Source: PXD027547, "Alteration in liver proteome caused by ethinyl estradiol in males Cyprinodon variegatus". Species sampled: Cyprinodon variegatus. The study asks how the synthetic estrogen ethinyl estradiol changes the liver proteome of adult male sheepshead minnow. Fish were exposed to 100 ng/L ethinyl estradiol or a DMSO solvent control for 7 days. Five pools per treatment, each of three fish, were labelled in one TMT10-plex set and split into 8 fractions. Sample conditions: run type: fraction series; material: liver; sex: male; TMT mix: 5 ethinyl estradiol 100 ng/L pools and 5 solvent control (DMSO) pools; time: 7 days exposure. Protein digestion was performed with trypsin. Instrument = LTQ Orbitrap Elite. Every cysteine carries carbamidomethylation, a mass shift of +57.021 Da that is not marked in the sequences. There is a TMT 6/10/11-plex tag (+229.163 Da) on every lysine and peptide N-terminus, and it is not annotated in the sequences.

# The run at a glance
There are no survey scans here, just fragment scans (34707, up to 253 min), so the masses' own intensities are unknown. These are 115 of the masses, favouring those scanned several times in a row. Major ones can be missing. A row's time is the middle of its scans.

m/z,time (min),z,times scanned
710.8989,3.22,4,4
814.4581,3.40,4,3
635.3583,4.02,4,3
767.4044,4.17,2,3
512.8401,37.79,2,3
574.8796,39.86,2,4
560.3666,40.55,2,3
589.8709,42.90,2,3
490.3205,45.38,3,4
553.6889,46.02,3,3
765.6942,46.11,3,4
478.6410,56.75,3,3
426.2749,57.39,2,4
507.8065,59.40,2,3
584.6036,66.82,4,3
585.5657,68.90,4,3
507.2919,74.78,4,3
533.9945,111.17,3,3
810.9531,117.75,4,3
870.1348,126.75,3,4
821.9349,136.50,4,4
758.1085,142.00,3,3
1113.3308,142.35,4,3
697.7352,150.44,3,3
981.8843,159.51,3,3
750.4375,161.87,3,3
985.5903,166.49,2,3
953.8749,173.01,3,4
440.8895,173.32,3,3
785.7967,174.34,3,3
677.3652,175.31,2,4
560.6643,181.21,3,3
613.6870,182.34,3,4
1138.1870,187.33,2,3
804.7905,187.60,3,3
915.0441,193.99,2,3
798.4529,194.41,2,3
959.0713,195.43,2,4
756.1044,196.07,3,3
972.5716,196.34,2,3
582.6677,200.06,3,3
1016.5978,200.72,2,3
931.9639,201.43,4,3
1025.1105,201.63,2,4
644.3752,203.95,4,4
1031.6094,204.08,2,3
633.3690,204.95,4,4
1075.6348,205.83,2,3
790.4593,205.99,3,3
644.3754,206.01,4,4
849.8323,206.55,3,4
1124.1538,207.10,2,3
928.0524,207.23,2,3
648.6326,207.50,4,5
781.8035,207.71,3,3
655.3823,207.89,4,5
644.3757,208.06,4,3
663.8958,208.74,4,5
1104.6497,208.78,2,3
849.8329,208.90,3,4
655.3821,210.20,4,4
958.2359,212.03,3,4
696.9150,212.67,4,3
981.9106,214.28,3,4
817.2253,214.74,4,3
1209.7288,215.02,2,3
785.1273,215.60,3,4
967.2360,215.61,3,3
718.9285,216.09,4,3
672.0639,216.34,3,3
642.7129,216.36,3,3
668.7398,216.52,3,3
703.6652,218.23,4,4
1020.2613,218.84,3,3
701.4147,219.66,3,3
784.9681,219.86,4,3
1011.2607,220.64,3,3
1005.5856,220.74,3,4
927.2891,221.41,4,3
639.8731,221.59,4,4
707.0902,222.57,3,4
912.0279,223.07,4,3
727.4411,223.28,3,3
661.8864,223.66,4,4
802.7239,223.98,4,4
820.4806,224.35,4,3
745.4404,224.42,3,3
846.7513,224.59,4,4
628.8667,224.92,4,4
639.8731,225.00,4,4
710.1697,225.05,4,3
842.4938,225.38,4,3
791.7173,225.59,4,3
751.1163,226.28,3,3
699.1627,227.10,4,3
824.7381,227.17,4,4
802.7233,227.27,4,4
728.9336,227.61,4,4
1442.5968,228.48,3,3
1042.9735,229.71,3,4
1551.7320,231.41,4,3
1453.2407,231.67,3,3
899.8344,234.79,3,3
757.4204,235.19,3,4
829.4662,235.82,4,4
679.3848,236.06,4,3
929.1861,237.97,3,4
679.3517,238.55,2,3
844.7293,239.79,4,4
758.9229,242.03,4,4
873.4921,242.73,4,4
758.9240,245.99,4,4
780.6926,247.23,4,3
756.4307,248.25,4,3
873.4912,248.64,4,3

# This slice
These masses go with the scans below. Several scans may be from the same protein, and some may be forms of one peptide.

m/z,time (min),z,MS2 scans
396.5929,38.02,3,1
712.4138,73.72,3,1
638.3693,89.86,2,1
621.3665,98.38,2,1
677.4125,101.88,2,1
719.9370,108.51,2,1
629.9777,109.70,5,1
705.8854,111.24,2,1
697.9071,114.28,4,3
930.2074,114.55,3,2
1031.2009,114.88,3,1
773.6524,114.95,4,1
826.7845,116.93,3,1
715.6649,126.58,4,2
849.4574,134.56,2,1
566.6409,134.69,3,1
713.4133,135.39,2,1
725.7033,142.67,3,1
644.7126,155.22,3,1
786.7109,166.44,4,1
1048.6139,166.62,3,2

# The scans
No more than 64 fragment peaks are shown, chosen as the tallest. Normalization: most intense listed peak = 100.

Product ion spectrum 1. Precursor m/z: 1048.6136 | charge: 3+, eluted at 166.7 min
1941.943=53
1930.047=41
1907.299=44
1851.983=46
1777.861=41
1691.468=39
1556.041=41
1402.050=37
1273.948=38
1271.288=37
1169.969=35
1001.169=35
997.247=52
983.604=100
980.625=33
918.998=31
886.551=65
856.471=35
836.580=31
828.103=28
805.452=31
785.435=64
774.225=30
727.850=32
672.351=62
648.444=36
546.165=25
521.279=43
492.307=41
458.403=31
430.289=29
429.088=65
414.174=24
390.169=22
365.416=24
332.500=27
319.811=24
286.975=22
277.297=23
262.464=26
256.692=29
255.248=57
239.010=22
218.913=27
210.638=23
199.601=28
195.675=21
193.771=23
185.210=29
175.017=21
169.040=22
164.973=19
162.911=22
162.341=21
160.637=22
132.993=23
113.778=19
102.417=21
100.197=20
Interpretation: QANELAQTVNQGLIAAPLVPPQITAK
Estimated probability: 0.60
Peak labels:
886.551 y6
983.604 y7 +P
492.307 y7²⁺
672.351 b4
785.435 b5 +L
856.471 b6 +A
1851.983 b16
430.289 y2-NH3

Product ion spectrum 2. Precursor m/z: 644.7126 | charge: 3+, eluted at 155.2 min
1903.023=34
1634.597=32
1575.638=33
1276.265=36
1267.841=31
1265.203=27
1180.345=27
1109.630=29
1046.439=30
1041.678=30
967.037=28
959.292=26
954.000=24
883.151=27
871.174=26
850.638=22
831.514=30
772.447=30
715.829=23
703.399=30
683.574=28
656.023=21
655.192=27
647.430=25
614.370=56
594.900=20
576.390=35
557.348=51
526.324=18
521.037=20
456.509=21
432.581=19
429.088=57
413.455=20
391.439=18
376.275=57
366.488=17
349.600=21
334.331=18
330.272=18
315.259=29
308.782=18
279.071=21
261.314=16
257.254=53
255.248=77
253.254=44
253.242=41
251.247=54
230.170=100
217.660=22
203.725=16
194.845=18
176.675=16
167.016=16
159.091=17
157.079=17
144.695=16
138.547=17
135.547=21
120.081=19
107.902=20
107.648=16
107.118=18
Interpretation: DVIGWTLSSPASLK
Estimated probability: 0.75
Peak labels:
376.275 y1 +K
576.390 y3 +SL
647.430 y4 +A
831.514 y6 +SP
557.348 b3 +DVI
614.370 b4 +G
159.091 Imm-W
230.170 tag ion

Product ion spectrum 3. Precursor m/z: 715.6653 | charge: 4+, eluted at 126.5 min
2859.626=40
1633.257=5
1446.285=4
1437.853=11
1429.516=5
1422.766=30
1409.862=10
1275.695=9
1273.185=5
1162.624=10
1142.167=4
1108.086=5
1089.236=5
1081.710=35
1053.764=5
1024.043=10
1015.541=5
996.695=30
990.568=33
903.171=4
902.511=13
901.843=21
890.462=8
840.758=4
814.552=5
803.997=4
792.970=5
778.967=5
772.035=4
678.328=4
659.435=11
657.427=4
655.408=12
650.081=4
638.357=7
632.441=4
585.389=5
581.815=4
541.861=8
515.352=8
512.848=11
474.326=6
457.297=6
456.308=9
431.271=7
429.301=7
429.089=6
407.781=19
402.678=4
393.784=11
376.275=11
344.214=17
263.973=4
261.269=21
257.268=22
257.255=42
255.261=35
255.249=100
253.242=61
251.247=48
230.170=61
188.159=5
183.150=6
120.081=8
Interpretation: NLKPLGPMQFLGDEETVRK
Estimated probability: 0.99
Peak labels:
376.275 y1 +K
431.271 y5²⁺
990.568 y6 +E
1162.624 y8 +GD
581.815 y8²⁺
1275.695 y9 +L
638.357 y9²⁺
1422.766 y10 +F
344.214 b1 +N
457.297 b2 +L
814.552 b3 +K
407.781 b3²⁺
456.308 b4²⁺ +P
512.848 b5²⁺ +L
1081.710 b6 +G
655.408 b8²⁺ +PM
1437.853 b9 +Q
792.970 b10²⁺ +F
515.352 y2-NH3
429.301 a2
1409.862 a9
2859.626 precursor
120.081 Imm-F
230.170 tag ion

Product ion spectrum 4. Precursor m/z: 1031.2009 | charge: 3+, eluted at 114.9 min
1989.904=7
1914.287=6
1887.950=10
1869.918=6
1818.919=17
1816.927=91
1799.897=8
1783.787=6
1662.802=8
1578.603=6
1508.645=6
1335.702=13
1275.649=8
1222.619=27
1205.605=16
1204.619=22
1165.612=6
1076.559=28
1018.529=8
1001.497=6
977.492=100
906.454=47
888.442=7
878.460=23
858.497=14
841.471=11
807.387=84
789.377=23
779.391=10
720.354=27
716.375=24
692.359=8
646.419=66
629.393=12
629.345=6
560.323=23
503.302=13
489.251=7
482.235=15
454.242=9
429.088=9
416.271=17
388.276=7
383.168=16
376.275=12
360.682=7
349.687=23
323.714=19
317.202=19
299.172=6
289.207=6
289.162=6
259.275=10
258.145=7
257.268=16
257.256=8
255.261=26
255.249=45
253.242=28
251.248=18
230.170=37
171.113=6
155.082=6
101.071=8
Interpretation: SVSGCSVAVQAPGGGNVLGFCPDGGRK
Estimated probability: 0.99
Peak labels:
376.275 y1 +K
646.419 y4 +GGR
323.714 y4²⁺
858.497 y6 +PD
1018.529 y7 +C
1222.619 y9 +GF
1335.702 y10 +L
1816.927 y16
317.202 b1 +S
416.271 b2 +V
503.302 b3 +S
560.323 b4 +G
720.354 b5 +C
807.387 b6 +S
906.454 b7 +V
977.492 b8 +A
1076.559 b9 +V
1204.619 b10 +Q
1275.649 b11 +A
629.393 y4-NH3
841.471 y6-NH3
1001.497 y7-NH3
1799.897 y16-NH3
789.377 b6-H2O
888.442 b7-H2O
289.207 a1
388.276 a2
692.359 a5
779.391 a6
878.460 a7
155.082 internal PG
171.113 internal VA
258.145 internal SVA
299.172 internal AVQ
383.168 internal PGGGN
482.235 internal PGGGNV
101.071 Imm-Q
230.170 tag ion

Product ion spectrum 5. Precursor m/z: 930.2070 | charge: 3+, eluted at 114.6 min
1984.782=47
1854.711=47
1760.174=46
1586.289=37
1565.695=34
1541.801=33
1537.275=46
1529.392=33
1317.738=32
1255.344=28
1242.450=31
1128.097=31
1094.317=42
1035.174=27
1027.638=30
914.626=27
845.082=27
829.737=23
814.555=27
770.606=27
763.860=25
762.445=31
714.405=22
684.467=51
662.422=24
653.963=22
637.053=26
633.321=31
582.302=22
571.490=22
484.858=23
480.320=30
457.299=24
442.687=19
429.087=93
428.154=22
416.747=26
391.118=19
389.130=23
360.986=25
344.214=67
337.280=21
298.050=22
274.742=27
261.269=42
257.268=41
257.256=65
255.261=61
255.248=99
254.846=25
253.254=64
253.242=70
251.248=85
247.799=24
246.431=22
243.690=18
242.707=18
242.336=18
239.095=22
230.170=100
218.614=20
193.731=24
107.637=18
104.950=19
Interpretation: NLKPVKPMQFLGDEETVR
Estimated probability: 0.90
Peak labels:
633.321 y5
344.214 b1 +N
457.299 b2 +L
814.555 b3 +K
684.467 b6²⁺ +PVK
230.170 tag ion

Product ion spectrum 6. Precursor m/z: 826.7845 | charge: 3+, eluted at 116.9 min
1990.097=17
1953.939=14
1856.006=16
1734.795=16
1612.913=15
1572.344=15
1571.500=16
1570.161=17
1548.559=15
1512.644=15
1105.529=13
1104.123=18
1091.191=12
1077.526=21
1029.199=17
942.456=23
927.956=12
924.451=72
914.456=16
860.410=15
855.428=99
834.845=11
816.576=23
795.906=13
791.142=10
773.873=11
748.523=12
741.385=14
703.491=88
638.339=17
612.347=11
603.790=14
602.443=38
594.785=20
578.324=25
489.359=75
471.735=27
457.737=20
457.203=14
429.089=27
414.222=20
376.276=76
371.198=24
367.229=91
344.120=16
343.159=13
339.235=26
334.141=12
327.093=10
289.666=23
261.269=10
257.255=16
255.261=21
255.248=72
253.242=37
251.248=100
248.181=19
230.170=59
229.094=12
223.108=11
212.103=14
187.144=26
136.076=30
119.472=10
Interpretation: HPNYNSYTINNDITLIK
Estimated probability: 0.99
Peak labels:
376.276 y1 +K
489.359 y2 +I
602.443 y3 +L
703.491 y4 +T
816.576 y5 +I
367.229 b1 +H
578.324 b3 +PN
289.666 b3²⁺
741.385 b4 +Y
371.198 b4²⁺
855.428 b5 +N
942.456 b6 +S
471.735 b6²⁺
1105.529 b7 +Y
603.790 b8²⁺ +T
924.451 b6-H2O
594.785 b8-H2O²⁺
339.235 a1
1077.526 a7
212.103 internal PN
229.094 internal NN
343.159 internal NDI
344.120 internal NND
457.203 internal INND
136.076 Imm-Y
230.170 tag ion

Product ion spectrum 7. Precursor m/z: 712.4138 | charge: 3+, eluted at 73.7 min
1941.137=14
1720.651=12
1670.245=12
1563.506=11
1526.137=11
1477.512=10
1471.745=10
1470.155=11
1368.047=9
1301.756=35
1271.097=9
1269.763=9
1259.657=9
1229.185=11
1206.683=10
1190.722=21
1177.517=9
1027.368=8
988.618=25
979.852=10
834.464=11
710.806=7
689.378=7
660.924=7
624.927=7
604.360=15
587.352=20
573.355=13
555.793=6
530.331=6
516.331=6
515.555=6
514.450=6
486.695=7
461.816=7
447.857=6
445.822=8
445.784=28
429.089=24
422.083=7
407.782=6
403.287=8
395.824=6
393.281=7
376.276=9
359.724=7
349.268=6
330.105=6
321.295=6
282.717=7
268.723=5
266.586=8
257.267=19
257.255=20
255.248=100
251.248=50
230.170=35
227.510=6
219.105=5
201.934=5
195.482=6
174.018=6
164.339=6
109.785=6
Interpretation: KNISSANQMVNNK
Estimated probability: 0.99
Peak labels:
376.276 y1 +K
604.360 y3 +NN
834.464 y5 +MV
407.782 b3²⁺ +KNI
988.618 b5 +SS
530.331 b6²⁺ +A
587.352 b7²⁺ +N
1301.756 b8 +Q
230.170 tag ion

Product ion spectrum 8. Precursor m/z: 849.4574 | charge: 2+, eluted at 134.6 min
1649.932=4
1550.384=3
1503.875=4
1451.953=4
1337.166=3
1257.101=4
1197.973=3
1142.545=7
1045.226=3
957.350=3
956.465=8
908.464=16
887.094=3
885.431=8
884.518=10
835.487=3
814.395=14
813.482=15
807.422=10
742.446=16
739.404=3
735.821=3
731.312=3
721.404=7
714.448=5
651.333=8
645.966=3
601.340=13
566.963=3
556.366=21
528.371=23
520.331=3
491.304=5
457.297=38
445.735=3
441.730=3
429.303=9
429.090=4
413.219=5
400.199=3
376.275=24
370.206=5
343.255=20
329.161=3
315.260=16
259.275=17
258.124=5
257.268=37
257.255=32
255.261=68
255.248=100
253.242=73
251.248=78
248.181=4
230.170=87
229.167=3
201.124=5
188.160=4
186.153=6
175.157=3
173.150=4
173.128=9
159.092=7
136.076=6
Interpretation: LNVWAAYCDK
Estimated probability: 0.99
Peak labels:
376.275 y1 +K
491.304 y2 +D
651.333 y3 +C
814.395 y4 +Y
885.431 y5 +A
956.465 y6 +A
1142.545 y7 +W
343.255 b1 +L
457.297 b2 +N
556.366 b3 +V
742.446 b4 +W
813.482 b5 +A
884.518 b6 +A
315.260 a1
429.303 a2
528.371 a3
714.448 a4
329.161 internal WAA
400.199 internal NVW
136.076 Imm-Y
159.092 Imm-W
230.170 tag ion

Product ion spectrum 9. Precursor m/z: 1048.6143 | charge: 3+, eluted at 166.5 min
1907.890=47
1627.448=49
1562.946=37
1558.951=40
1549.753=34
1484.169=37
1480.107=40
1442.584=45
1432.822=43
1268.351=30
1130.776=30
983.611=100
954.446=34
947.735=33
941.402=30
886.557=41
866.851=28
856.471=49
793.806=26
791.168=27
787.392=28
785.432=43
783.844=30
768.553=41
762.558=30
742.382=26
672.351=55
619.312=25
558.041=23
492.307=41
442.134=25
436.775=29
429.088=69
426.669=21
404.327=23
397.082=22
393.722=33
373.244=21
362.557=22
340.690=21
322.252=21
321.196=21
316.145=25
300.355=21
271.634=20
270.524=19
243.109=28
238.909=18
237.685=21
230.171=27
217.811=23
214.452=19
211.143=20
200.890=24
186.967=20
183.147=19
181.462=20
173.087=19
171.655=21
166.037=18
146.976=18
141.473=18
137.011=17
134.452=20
Interpretation: QANELAQTVNQGLIAAPLVPPQITAK
Estimated probability: 0.60
Peak labels:
886.557 y6
983.611 y7 +P
492.307 y7²⁺
672.351 b4
785.432 b5 +L
856.471 b6 +A
230.171 tag ion

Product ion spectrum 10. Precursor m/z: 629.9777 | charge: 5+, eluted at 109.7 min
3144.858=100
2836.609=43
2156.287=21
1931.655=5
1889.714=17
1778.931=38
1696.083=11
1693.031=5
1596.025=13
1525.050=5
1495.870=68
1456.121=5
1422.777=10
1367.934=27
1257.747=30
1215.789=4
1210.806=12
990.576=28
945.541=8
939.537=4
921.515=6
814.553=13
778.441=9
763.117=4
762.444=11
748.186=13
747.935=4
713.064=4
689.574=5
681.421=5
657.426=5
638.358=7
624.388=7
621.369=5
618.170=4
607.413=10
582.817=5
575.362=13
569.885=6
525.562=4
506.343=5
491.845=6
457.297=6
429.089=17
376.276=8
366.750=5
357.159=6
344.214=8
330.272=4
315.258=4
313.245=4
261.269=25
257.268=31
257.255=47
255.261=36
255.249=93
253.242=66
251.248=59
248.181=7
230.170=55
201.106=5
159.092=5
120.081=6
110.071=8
Against scan 5, the neutral mass is about 357.25 Da heavier. Recurring here: scan 5's b1, b2 and b3. Moved by the same mass: that scan's y5 to 990.576 (y6 here).
Interpretation: NLKPVKPMQFLGDEETVRK
Estimated probability: 0.99
Peak labels:
376.276 y1 +K
366.750 y4²⁺ +TVR
990.576 y6 +EE
638.358 y9²⁺ +LGD
1422.777 y10 +F
1778.931 y13 +PMQ
344.214 b1 +N
457.297 b2 +L
814.553 b3 +K
1367.934 b6 +PVK
1596.025 b8 +PM
575.362 b9³⁺ +Q
624.388 b10³⁺ +F
2156.287 b13 +LGD
762.444 b14³⁺ +E
120.081 Imm-F
230.170 tag ion

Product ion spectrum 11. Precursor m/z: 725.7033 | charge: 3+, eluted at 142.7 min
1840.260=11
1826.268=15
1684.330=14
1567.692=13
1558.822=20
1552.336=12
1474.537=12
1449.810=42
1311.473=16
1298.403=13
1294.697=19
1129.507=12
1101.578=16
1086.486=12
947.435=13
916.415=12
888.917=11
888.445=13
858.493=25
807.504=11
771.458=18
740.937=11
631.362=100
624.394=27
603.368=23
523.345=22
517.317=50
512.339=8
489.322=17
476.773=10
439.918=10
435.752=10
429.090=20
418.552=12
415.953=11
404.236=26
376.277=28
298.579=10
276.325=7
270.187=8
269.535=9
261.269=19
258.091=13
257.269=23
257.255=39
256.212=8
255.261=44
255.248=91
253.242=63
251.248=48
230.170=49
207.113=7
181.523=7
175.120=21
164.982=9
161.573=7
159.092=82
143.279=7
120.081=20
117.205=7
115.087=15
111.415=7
Interpretation: SSLNPCWNESFTFK
Estimated probability: 0.99
Peak labels:
376.277 y1 +K
523.345 y2 +F
624.394 y3 +T
771.458 y4 +F
858.493 y5 +S
1101.578 y7 +NE
404.236 b2 +SS
517.317 b3 +L
631.362 b4 +N
888.445 b6 +PC
489.322 a3
603.368 a4
120.081 Imm-F
159.092 Imm-W
230.170 tag ion

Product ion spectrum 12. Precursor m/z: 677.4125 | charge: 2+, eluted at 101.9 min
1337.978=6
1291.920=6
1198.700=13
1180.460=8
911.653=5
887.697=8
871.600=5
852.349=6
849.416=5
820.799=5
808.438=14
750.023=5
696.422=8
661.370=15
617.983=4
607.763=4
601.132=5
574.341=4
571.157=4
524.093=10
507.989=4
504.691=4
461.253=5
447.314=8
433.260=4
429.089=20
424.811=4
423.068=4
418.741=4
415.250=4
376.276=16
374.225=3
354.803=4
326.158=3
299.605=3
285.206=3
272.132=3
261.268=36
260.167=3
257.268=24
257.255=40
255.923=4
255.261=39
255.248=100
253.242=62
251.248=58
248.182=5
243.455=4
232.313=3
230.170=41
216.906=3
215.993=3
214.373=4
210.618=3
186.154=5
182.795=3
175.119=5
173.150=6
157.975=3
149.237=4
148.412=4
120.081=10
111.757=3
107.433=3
Interpretation: GSSLSFVAK
Estimated probability: 0.85
Peak labels:
376.276 y1 +K
447.314 y2 +A
374.225 b2 +GS
461.253 b3 +S
574.341 b4 +L
661.370 b5 +S
808.438 b6 +F
433.260 a3
120.081 Imm-F
230.170 tag ion

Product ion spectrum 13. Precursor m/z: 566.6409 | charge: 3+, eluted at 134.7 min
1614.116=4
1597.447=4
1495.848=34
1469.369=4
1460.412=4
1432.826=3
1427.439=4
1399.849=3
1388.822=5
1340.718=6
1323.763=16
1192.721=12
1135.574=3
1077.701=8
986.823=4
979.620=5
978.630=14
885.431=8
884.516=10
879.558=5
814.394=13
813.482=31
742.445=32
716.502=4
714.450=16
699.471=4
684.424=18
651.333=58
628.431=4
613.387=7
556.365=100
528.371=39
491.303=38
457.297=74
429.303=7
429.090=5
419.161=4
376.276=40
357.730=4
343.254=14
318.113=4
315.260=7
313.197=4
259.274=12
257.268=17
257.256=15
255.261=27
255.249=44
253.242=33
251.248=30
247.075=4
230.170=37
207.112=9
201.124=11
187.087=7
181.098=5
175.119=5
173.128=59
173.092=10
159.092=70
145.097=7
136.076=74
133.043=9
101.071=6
Same neutral mass as scan 8, at another charge and at about the same time. Recurring here: scan 8's b4, b5, b6, y1, y2, y3, y4 and y5.
Interpretation: LNVWAAYCDK
Estimated probability: 0.99
Peak labels:
376.276 y1 +K
491.303 y2 +D
651.333 y3 +C
814.394 y4 +Y
885.431 y5 +A
343.254 b1 +L
457.297 b2 +N
556.365 b3 +V
742.445 b4 +W
813.482 b5 +A
884.516 b6 +A
315.260 a1
429.303 a2
528.371 a3
714.450 a4
133.043 Imm-C(cam)
136.076 Imm-Y
159.092 Imm-W
230.170 tag ion

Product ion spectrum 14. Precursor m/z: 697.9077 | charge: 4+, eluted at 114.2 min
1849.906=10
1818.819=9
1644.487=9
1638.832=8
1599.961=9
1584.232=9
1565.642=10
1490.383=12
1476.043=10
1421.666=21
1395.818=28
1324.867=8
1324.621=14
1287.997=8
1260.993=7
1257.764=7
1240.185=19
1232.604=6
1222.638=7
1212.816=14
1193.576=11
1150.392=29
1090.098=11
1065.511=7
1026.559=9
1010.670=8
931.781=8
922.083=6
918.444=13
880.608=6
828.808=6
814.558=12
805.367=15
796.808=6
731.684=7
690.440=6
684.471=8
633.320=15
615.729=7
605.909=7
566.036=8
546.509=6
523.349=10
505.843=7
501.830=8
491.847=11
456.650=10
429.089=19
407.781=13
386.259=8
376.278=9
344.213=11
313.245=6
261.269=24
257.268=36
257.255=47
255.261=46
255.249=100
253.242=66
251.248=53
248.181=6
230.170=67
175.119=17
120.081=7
Same neutral mass as scan 5, in a different charge state and at about the same time. Recurring here: scan 5's b1, b3, b6²⁺ and y5.
Interpretation: NLKPVKPMQFLGDEETVR
Estimated probability: 0.99
Peak labels:
175.119 y1 +R
633.320 y5
805.367 y7 +GD
918.444 y8 +L
1065.511 y9 +F
1193.576 y10 +Q
1324.621 y11 +M
1421.666 y12 +P
344.213 b1 +N
814.558 b3 +LK
407.781 b3²⁺
1010.670 b5 +PV
505.843 b5²⁺
684.471 b6²⁺ +K
456.650 b6³⁺
120.081 Imm-F
230.170 tag ion

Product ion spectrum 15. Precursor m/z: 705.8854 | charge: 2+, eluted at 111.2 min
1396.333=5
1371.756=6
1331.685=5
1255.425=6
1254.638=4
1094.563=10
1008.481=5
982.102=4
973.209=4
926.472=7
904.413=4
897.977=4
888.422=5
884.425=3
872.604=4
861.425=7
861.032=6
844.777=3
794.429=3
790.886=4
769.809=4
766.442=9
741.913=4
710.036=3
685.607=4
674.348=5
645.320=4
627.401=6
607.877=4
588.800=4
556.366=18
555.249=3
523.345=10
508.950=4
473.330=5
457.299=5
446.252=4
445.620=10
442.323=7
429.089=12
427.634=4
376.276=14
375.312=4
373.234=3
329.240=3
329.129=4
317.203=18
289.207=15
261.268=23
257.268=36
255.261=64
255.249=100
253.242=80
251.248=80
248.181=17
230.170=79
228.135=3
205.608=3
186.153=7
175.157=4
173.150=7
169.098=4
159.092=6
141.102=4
Interpretation: SPACGWFK
Estimated probability: 0.90
Peak labels:
376.276 y1 +K
523.345 y2 +F
766.442 y4 +GW
926.472 y5 +C
1094.563 y7 +PA
317.203 b1 +S
645.320 b4 +PAC
888.422 b6 +GW
289.207 a1
457.299 a3
159.092 Imm-W
230.170 tag ion

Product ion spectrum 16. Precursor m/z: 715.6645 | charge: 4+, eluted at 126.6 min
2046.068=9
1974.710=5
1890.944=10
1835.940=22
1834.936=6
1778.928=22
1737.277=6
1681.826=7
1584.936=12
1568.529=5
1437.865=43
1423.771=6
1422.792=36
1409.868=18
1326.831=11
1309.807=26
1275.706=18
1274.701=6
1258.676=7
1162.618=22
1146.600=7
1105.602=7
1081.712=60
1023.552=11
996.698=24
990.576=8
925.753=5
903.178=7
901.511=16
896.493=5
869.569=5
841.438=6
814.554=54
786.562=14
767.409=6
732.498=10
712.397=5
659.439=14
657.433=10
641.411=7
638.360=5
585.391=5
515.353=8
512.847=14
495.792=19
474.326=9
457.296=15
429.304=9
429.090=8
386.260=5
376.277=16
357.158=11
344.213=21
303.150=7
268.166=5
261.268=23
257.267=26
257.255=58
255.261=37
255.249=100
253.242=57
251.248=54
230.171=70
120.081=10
The same precursor as scan 3 and at about the same time. Shared peaks include that scan's b6, b9, y1, y6, y8, y9, y9²⁺ and y10.
Interpretation: NLKPLGPMQFLGDEETVRK
Estimated probability: 0.99
Peak labels:
376.277 y1 +K
732.498 y4 +TVR
990.576 y6 +EE
495.792 y6²⁺
1105.602 y7 +D
1162.618 y8 +G
1275.706 y9 +L
638.360 y9²⁺
1422.792 y10 +F
841.438 y12²⁺ +MQ
1778.928 y13 +P
1835.940 y14 +G
2046.068 y16 +PL
1023.552 y16²⁺
344.213 b1 +N
457.296 b2 +L
814.554 b3 +K
512.847 b5²⁺ +PL
1081.712 b6 +G
1309.807 b8 +PM
1437.865 b9 +Q
1584.936 b10 +F
515.353 y2-NH3
1258.676 y9-NH3
767.409 y11-NH3²⁺
429.304 a2
786.562 a3
1409.868 a9
268.166 internal PLG
357.158 internal PMQ
120.081 Imm-F
230.171 tag ion

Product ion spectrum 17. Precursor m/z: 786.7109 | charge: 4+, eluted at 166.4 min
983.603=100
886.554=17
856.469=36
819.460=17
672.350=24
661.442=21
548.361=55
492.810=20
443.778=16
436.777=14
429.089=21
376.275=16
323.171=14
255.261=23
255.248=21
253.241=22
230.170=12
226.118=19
Interpretation: QANELAQTVNQGLIAAPLVPPQITAK
Estimated probability: 0.90
Peak labels:
376.275 y1 +K
548.361 y3 +TA
661.442 y4 +I
886.554 y6 +PQ
443.778 y6²⁺
983.603 y7 +P
672.350 b4
856.469 b6 +LA
226.118 internal PQ
323.171 internal PPQ
230.170 tag ion

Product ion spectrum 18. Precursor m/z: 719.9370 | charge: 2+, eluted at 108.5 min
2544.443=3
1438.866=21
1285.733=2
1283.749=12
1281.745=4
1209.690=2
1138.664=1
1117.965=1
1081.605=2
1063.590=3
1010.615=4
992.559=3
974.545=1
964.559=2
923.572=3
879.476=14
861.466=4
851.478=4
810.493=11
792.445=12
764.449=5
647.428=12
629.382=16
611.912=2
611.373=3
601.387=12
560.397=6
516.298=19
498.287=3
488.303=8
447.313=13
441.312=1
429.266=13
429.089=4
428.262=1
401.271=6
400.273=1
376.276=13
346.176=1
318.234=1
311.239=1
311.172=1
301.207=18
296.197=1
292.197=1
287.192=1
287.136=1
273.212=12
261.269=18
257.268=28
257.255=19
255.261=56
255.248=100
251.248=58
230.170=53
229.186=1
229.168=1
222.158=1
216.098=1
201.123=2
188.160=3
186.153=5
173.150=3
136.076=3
Interpretation: AQSLYSLAK
Estimated probability: 0.99
Peak labels:
376.276 y1 +K
447.313 y2 +A
560.397 y3 +L
647.428 y4 +S
810.493 y5 +Y
923.572 y6 +L
1010.615 y7 +S
1138.664 y8 +Q
301.207 b1 +A
429.266 b2 +Q
516.298 b3 +S
629.382 b4 +L
792.445 b5 +Y
879.476 b6 +S
992.559 b7 +L
1063.590 b8 +A
498.287 b3-H2O
611.373 b4-H2O
861.466 b6-H2O
974.545 b7-H2O
273.212 a1
401.271 a2
488.303 a3
601.387 a4
764.449 a5
851.478 a6
1438.866 precursor
136.076 Imm-Y
230.170 tag ion

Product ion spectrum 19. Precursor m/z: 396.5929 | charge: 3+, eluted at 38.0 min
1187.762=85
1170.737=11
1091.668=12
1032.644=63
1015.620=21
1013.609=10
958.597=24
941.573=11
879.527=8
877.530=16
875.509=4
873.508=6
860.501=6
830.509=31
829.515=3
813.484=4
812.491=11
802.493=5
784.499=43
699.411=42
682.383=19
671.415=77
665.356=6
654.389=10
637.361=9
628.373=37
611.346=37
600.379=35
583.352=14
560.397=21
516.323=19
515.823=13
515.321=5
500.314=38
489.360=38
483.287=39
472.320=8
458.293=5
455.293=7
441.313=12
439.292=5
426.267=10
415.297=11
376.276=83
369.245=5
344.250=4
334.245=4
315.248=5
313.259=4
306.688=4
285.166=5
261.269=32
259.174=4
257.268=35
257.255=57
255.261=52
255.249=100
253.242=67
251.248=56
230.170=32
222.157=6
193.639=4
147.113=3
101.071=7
Interpretation: RGGQALK
Estimated probability: 0.95
Peak labels:
376.276 y1 +K
489.360 y2 +L
560.397 y3 +A
802.493 y6 +GGQ
193.639 b1²⁺ +R
500.314 b3 +GG
628.373 b4 +Q
699.411 b5 +A
812.491 b6 +L
426.267 b2-NH3
483.287 b3-NH3
611.346 b4-NH3
682.383 b5-NH3
415.297 a2
472.320 a3
600.379 a4
671.415 a5
784.499 a6
1187.762 precursor
101.071 Imm-Q
230.170 tag ion

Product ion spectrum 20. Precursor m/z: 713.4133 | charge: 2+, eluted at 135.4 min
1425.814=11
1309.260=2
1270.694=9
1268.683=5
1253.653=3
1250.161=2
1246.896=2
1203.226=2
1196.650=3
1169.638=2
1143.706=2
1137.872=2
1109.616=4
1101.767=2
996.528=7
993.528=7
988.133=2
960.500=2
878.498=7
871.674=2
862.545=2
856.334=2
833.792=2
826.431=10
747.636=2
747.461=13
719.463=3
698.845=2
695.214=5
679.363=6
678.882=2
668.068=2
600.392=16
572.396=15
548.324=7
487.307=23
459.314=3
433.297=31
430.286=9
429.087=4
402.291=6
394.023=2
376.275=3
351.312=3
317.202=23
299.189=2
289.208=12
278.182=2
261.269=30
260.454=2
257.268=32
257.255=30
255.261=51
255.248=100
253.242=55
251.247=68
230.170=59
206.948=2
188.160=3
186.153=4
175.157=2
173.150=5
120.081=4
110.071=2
Interpretation: SLGLFMDGK
Estimated probability: 0.99
Peak labels:
376.275 y1 +K
433.297 y2 +G
548.324 y3 +D
679.363 y4 +M
826.431 y5 +F
996.528 y7 +GL
1109.616 y8 +L
317.202 b1 +S
430.286 b2 +L
487.307 b3 +G
600.392 b4 +L
747.461 b5 +F
878.498 b6 +M
993.528 b7 +D
289.208 a1
402.291 a2
459.314 a3
572.396 a4
719.463 a5
1425.814 precursor
120.081 Imm-F
230.170 tag ion

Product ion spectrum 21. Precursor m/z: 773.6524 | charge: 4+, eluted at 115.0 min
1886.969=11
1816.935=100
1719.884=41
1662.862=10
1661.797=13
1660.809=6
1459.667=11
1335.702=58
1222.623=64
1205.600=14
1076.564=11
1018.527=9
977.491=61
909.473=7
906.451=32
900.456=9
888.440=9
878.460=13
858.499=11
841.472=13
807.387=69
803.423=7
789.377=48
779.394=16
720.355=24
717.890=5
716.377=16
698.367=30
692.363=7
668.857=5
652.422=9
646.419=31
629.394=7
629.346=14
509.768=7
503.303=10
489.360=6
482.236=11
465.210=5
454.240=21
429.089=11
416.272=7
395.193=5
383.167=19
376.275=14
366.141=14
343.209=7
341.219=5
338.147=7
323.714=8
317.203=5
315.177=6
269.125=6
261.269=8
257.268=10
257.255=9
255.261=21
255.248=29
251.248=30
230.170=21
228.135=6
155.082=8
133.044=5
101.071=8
Same neutral mass as scan 4, at another charge and at about the same time. Recurring here: that scan's y1, y4, y4²⁺, y6, y7, y9, y10 and y16.
Interpretation: SVSGCSVAVQAPGGGNVLGFCPDGGRK
Estimated probability: 0.99
Peak labels:
376.275 y1 +K
646.419 y4 +GGR
323.714 y4²⁺
858.499 y6 +PD
1018.527 y7 +C
509.768 y7²⁺
1222.623 y9 +GF
1335.702 y10 +L
717.890 y11²⁺ +V
803.423 y13²⁺ +GN
1662.862 y14 +G
1719.884 y15 +G
1816.935 y16 +P
317.203 b1 +S
416.272 b2 +V
503.303 b3 +S
720.355 b5 +GC
807.387 b6 +S
906.451 b7 +V
977.491 b8 +A
1076.564 b9 +V
629.394 y4-NH3
841.472 y6-NH3
1205.600 y9-NH3
900.456 y16-NH3²⁺
789.377 b6-H2O
888.440 b7-H2O
692.363 a5
779.394 a6
878.460 a7
155.082 internal PG
228.135 internal VQ
269.125 internal PGGG
383.167 internal PGGGN
482.236 internal PGGGNV
101.071 Imm-Q
133.044 Imm-C(cam)
230.170 tag ion

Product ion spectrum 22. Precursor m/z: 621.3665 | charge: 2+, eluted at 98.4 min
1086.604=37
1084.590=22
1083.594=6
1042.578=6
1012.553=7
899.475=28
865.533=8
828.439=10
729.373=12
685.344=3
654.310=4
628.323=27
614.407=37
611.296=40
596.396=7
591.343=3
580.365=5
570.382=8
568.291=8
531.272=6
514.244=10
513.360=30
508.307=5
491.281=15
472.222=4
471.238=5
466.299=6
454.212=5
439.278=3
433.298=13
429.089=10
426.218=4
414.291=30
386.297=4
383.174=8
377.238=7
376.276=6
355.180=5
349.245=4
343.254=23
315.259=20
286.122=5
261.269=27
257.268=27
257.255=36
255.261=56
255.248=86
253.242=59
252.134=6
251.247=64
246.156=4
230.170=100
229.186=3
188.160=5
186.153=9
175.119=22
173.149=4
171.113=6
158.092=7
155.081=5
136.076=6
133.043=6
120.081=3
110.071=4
Interpretation: LAVTPPGMAR
Estimated probability: 0.99
Peak labels:
175.119 y1 +R
246.156 y2 +A
531.272 y5 +PGM
628.323 y6 +P
729.373 y7 +T
828.439 y8 +V
899.475 y9 +A
343.254 b1 +L
414.291 b2 +A
513.360 b3 +V
614.407 b4 +T
865.533 b7 +PPG
158.092 y1-NH3
514.244 y5-NH3
611.296 y6-NH3
596.396 b4-H2O
315.259 a1
386.297 a2
252.134 internal PPG
286.122 internal PGM
383.174 internal PPGM
454.212 internal PPGMA
230.170 tag ion

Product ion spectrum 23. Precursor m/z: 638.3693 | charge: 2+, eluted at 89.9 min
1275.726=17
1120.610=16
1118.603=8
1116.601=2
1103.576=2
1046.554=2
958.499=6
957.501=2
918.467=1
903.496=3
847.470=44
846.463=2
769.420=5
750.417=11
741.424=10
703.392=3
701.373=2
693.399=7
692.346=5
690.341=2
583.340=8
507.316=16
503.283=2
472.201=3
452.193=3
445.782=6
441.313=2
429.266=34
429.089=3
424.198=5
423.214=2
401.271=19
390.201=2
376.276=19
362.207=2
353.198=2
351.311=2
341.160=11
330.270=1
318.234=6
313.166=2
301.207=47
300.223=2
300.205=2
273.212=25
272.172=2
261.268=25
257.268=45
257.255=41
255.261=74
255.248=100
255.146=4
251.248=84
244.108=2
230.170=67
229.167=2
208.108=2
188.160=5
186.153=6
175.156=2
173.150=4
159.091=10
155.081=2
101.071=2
Interpretation: AQPGWMK
Estimated probability: 0.99
Peak labels:
376.276 y1 +K
507.316 y2 +M
693.399 y3 +W
750.417 y4 +G
847.470 y5 +P
301.207 b1 +A
429.266 b2 +Q
583.340 b4 +PG
769.420 b5 +W
958.499 y6-NH3
273.212 a1
401.271 a2
741.424 a5
1275.726 precursor
341.160 internal PGW
472.201 internal PGWM
101.071 Imm-Q
159.091 Imm-W
230.170 tag ion

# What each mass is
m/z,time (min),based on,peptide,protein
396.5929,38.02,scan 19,RGGQALK,Phosphoglycerate mutase (A0A3Q2CZN2)
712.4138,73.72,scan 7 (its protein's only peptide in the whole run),KNISSANQMVNNK,Perilipin (A0A3Q2E7Y8) (rests on one peptide)
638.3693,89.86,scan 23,AQPGWMK,"Aldehyde dehydrogenase 16 family, member A1 (A0A3Q2FW60)"
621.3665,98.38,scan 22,LAVTPPGMAR,"NADH-ubiquinone oxidoreductase 75 kDa subunit, mitochondrial (A0A3Q2FNI3)"
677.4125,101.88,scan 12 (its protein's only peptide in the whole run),GSSLSFVAK,Phosphatidylinositol glycan anchor biosynthesis class G (EMM blood group) (A0A3Q2DF71) (rests on one peptide)
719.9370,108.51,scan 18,AQSLYSLAK,"Aldehyde dehydrogenase 16 family, member A1 (A0A3Q2FW60)"
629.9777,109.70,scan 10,NLKPVKPMQFLGDEETVRK,Phosphoglycerate mutase (A0A3Q2CZN2)
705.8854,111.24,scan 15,SPACGWFK,Protein kinase C (A0A3Q2D0P9)
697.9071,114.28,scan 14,NLKPVKPMQFLGDEETVR,Phosphoglycerate mutase (A0A3Q2CZN2)
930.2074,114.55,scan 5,NLKPVKPMQFLGDEETVR,Phosphoglycerate mutase (A0A3Q2CZN2)
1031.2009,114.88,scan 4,SVSGCSVAVQAPGGGNVLGFCPDGGRK,"Aldehyde dehydrogenase 16 family, member A1 (A0A3Q2FW60)"
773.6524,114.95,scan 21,SVSGCSVAVQAPGGGNVLGFCPDGGRK,"Aldehyde dehydrogenase 16 family, member A1 (A0A3Q2FW60)"
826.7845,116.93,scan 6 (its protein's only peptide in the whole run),HPNYNSYTINNDITLIK,chymotrypsin (A0A3Q2C965) (rests on one peptide)
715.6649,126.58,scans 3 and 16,NLKPLGPMQFLGDEETVRK,a variant or close relative of Phosphoglycerate mutase (A0A3Q2CZN2)
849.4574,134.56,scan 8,LNVWAAYCDK,"Aldehyde dehydrogenase 16 family, member A1 (A0A3Q2FW60)"
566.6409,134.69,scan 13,LNVWAAYCDK,"Aldehyde dehydrogenase 16 family, member A1 (A0A3Q2FW60)"
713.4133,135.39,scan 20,SLGLFMDGK,"Aldehyde dehydrogenase 16 family, member A1 (A0A3Q2FW60)"
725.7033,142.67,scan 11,SSLNPCWNESFTFK,a variant or close relative of Protein kinase C (A0A3Q2D0P9)
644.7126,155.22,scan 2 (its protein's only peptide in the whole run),DVIGWTLSSPASLK (uncertain),"Signal-induced proliferation-associated 1 like 1 (A0A3Q2G9I4), if the peptide is right (rests on one peptide)"
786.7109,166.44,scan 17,QANELAQTVNQGLIAAPLVPPQITAK,"NADH-ubiquinone oxidoreductase 75 kDa subunit, mitochondrial (A0A3Q2FNI3)"
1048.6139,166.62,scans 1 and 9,QANELAQTVNQGLIAAPLVPPQITAK (uncertain),"NADH-ubiquinone oxidoreductase 75 kDa subunit, mitochondrial (A0A3Q2FNI3), if the peptide is right"

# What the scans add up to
- Scans 3, 5, 10, 14, 16 and 19: 4 peptides of Phosphoglycerate mutase (A0A3Q2CZN2) or of its close relatives.
- Scans 4, 8, 13, 18, 20, 21 and 23: 5 peptides of Aldehyde dehydrogenase 16 family, member A1 (A0A3Q2FW60). These scans cover residues 37-45, 516-542, 554-560, 567-575 and 610-619 of its 788 residues.
- Scans 11 and 15: 2 peptides of Protein kinase C (A0A3Q2D0P9) or of its close relatives.
- Scans 17 and 22: 2 peptides of NADH-ubiquinone oxidoreductase 75 kDa subunit, mitochondrial (A0A3Q2FNI3). These scans cover residues 612-621 and 671-696 of its 731 residues. Scans 1 and 9 may belong here too.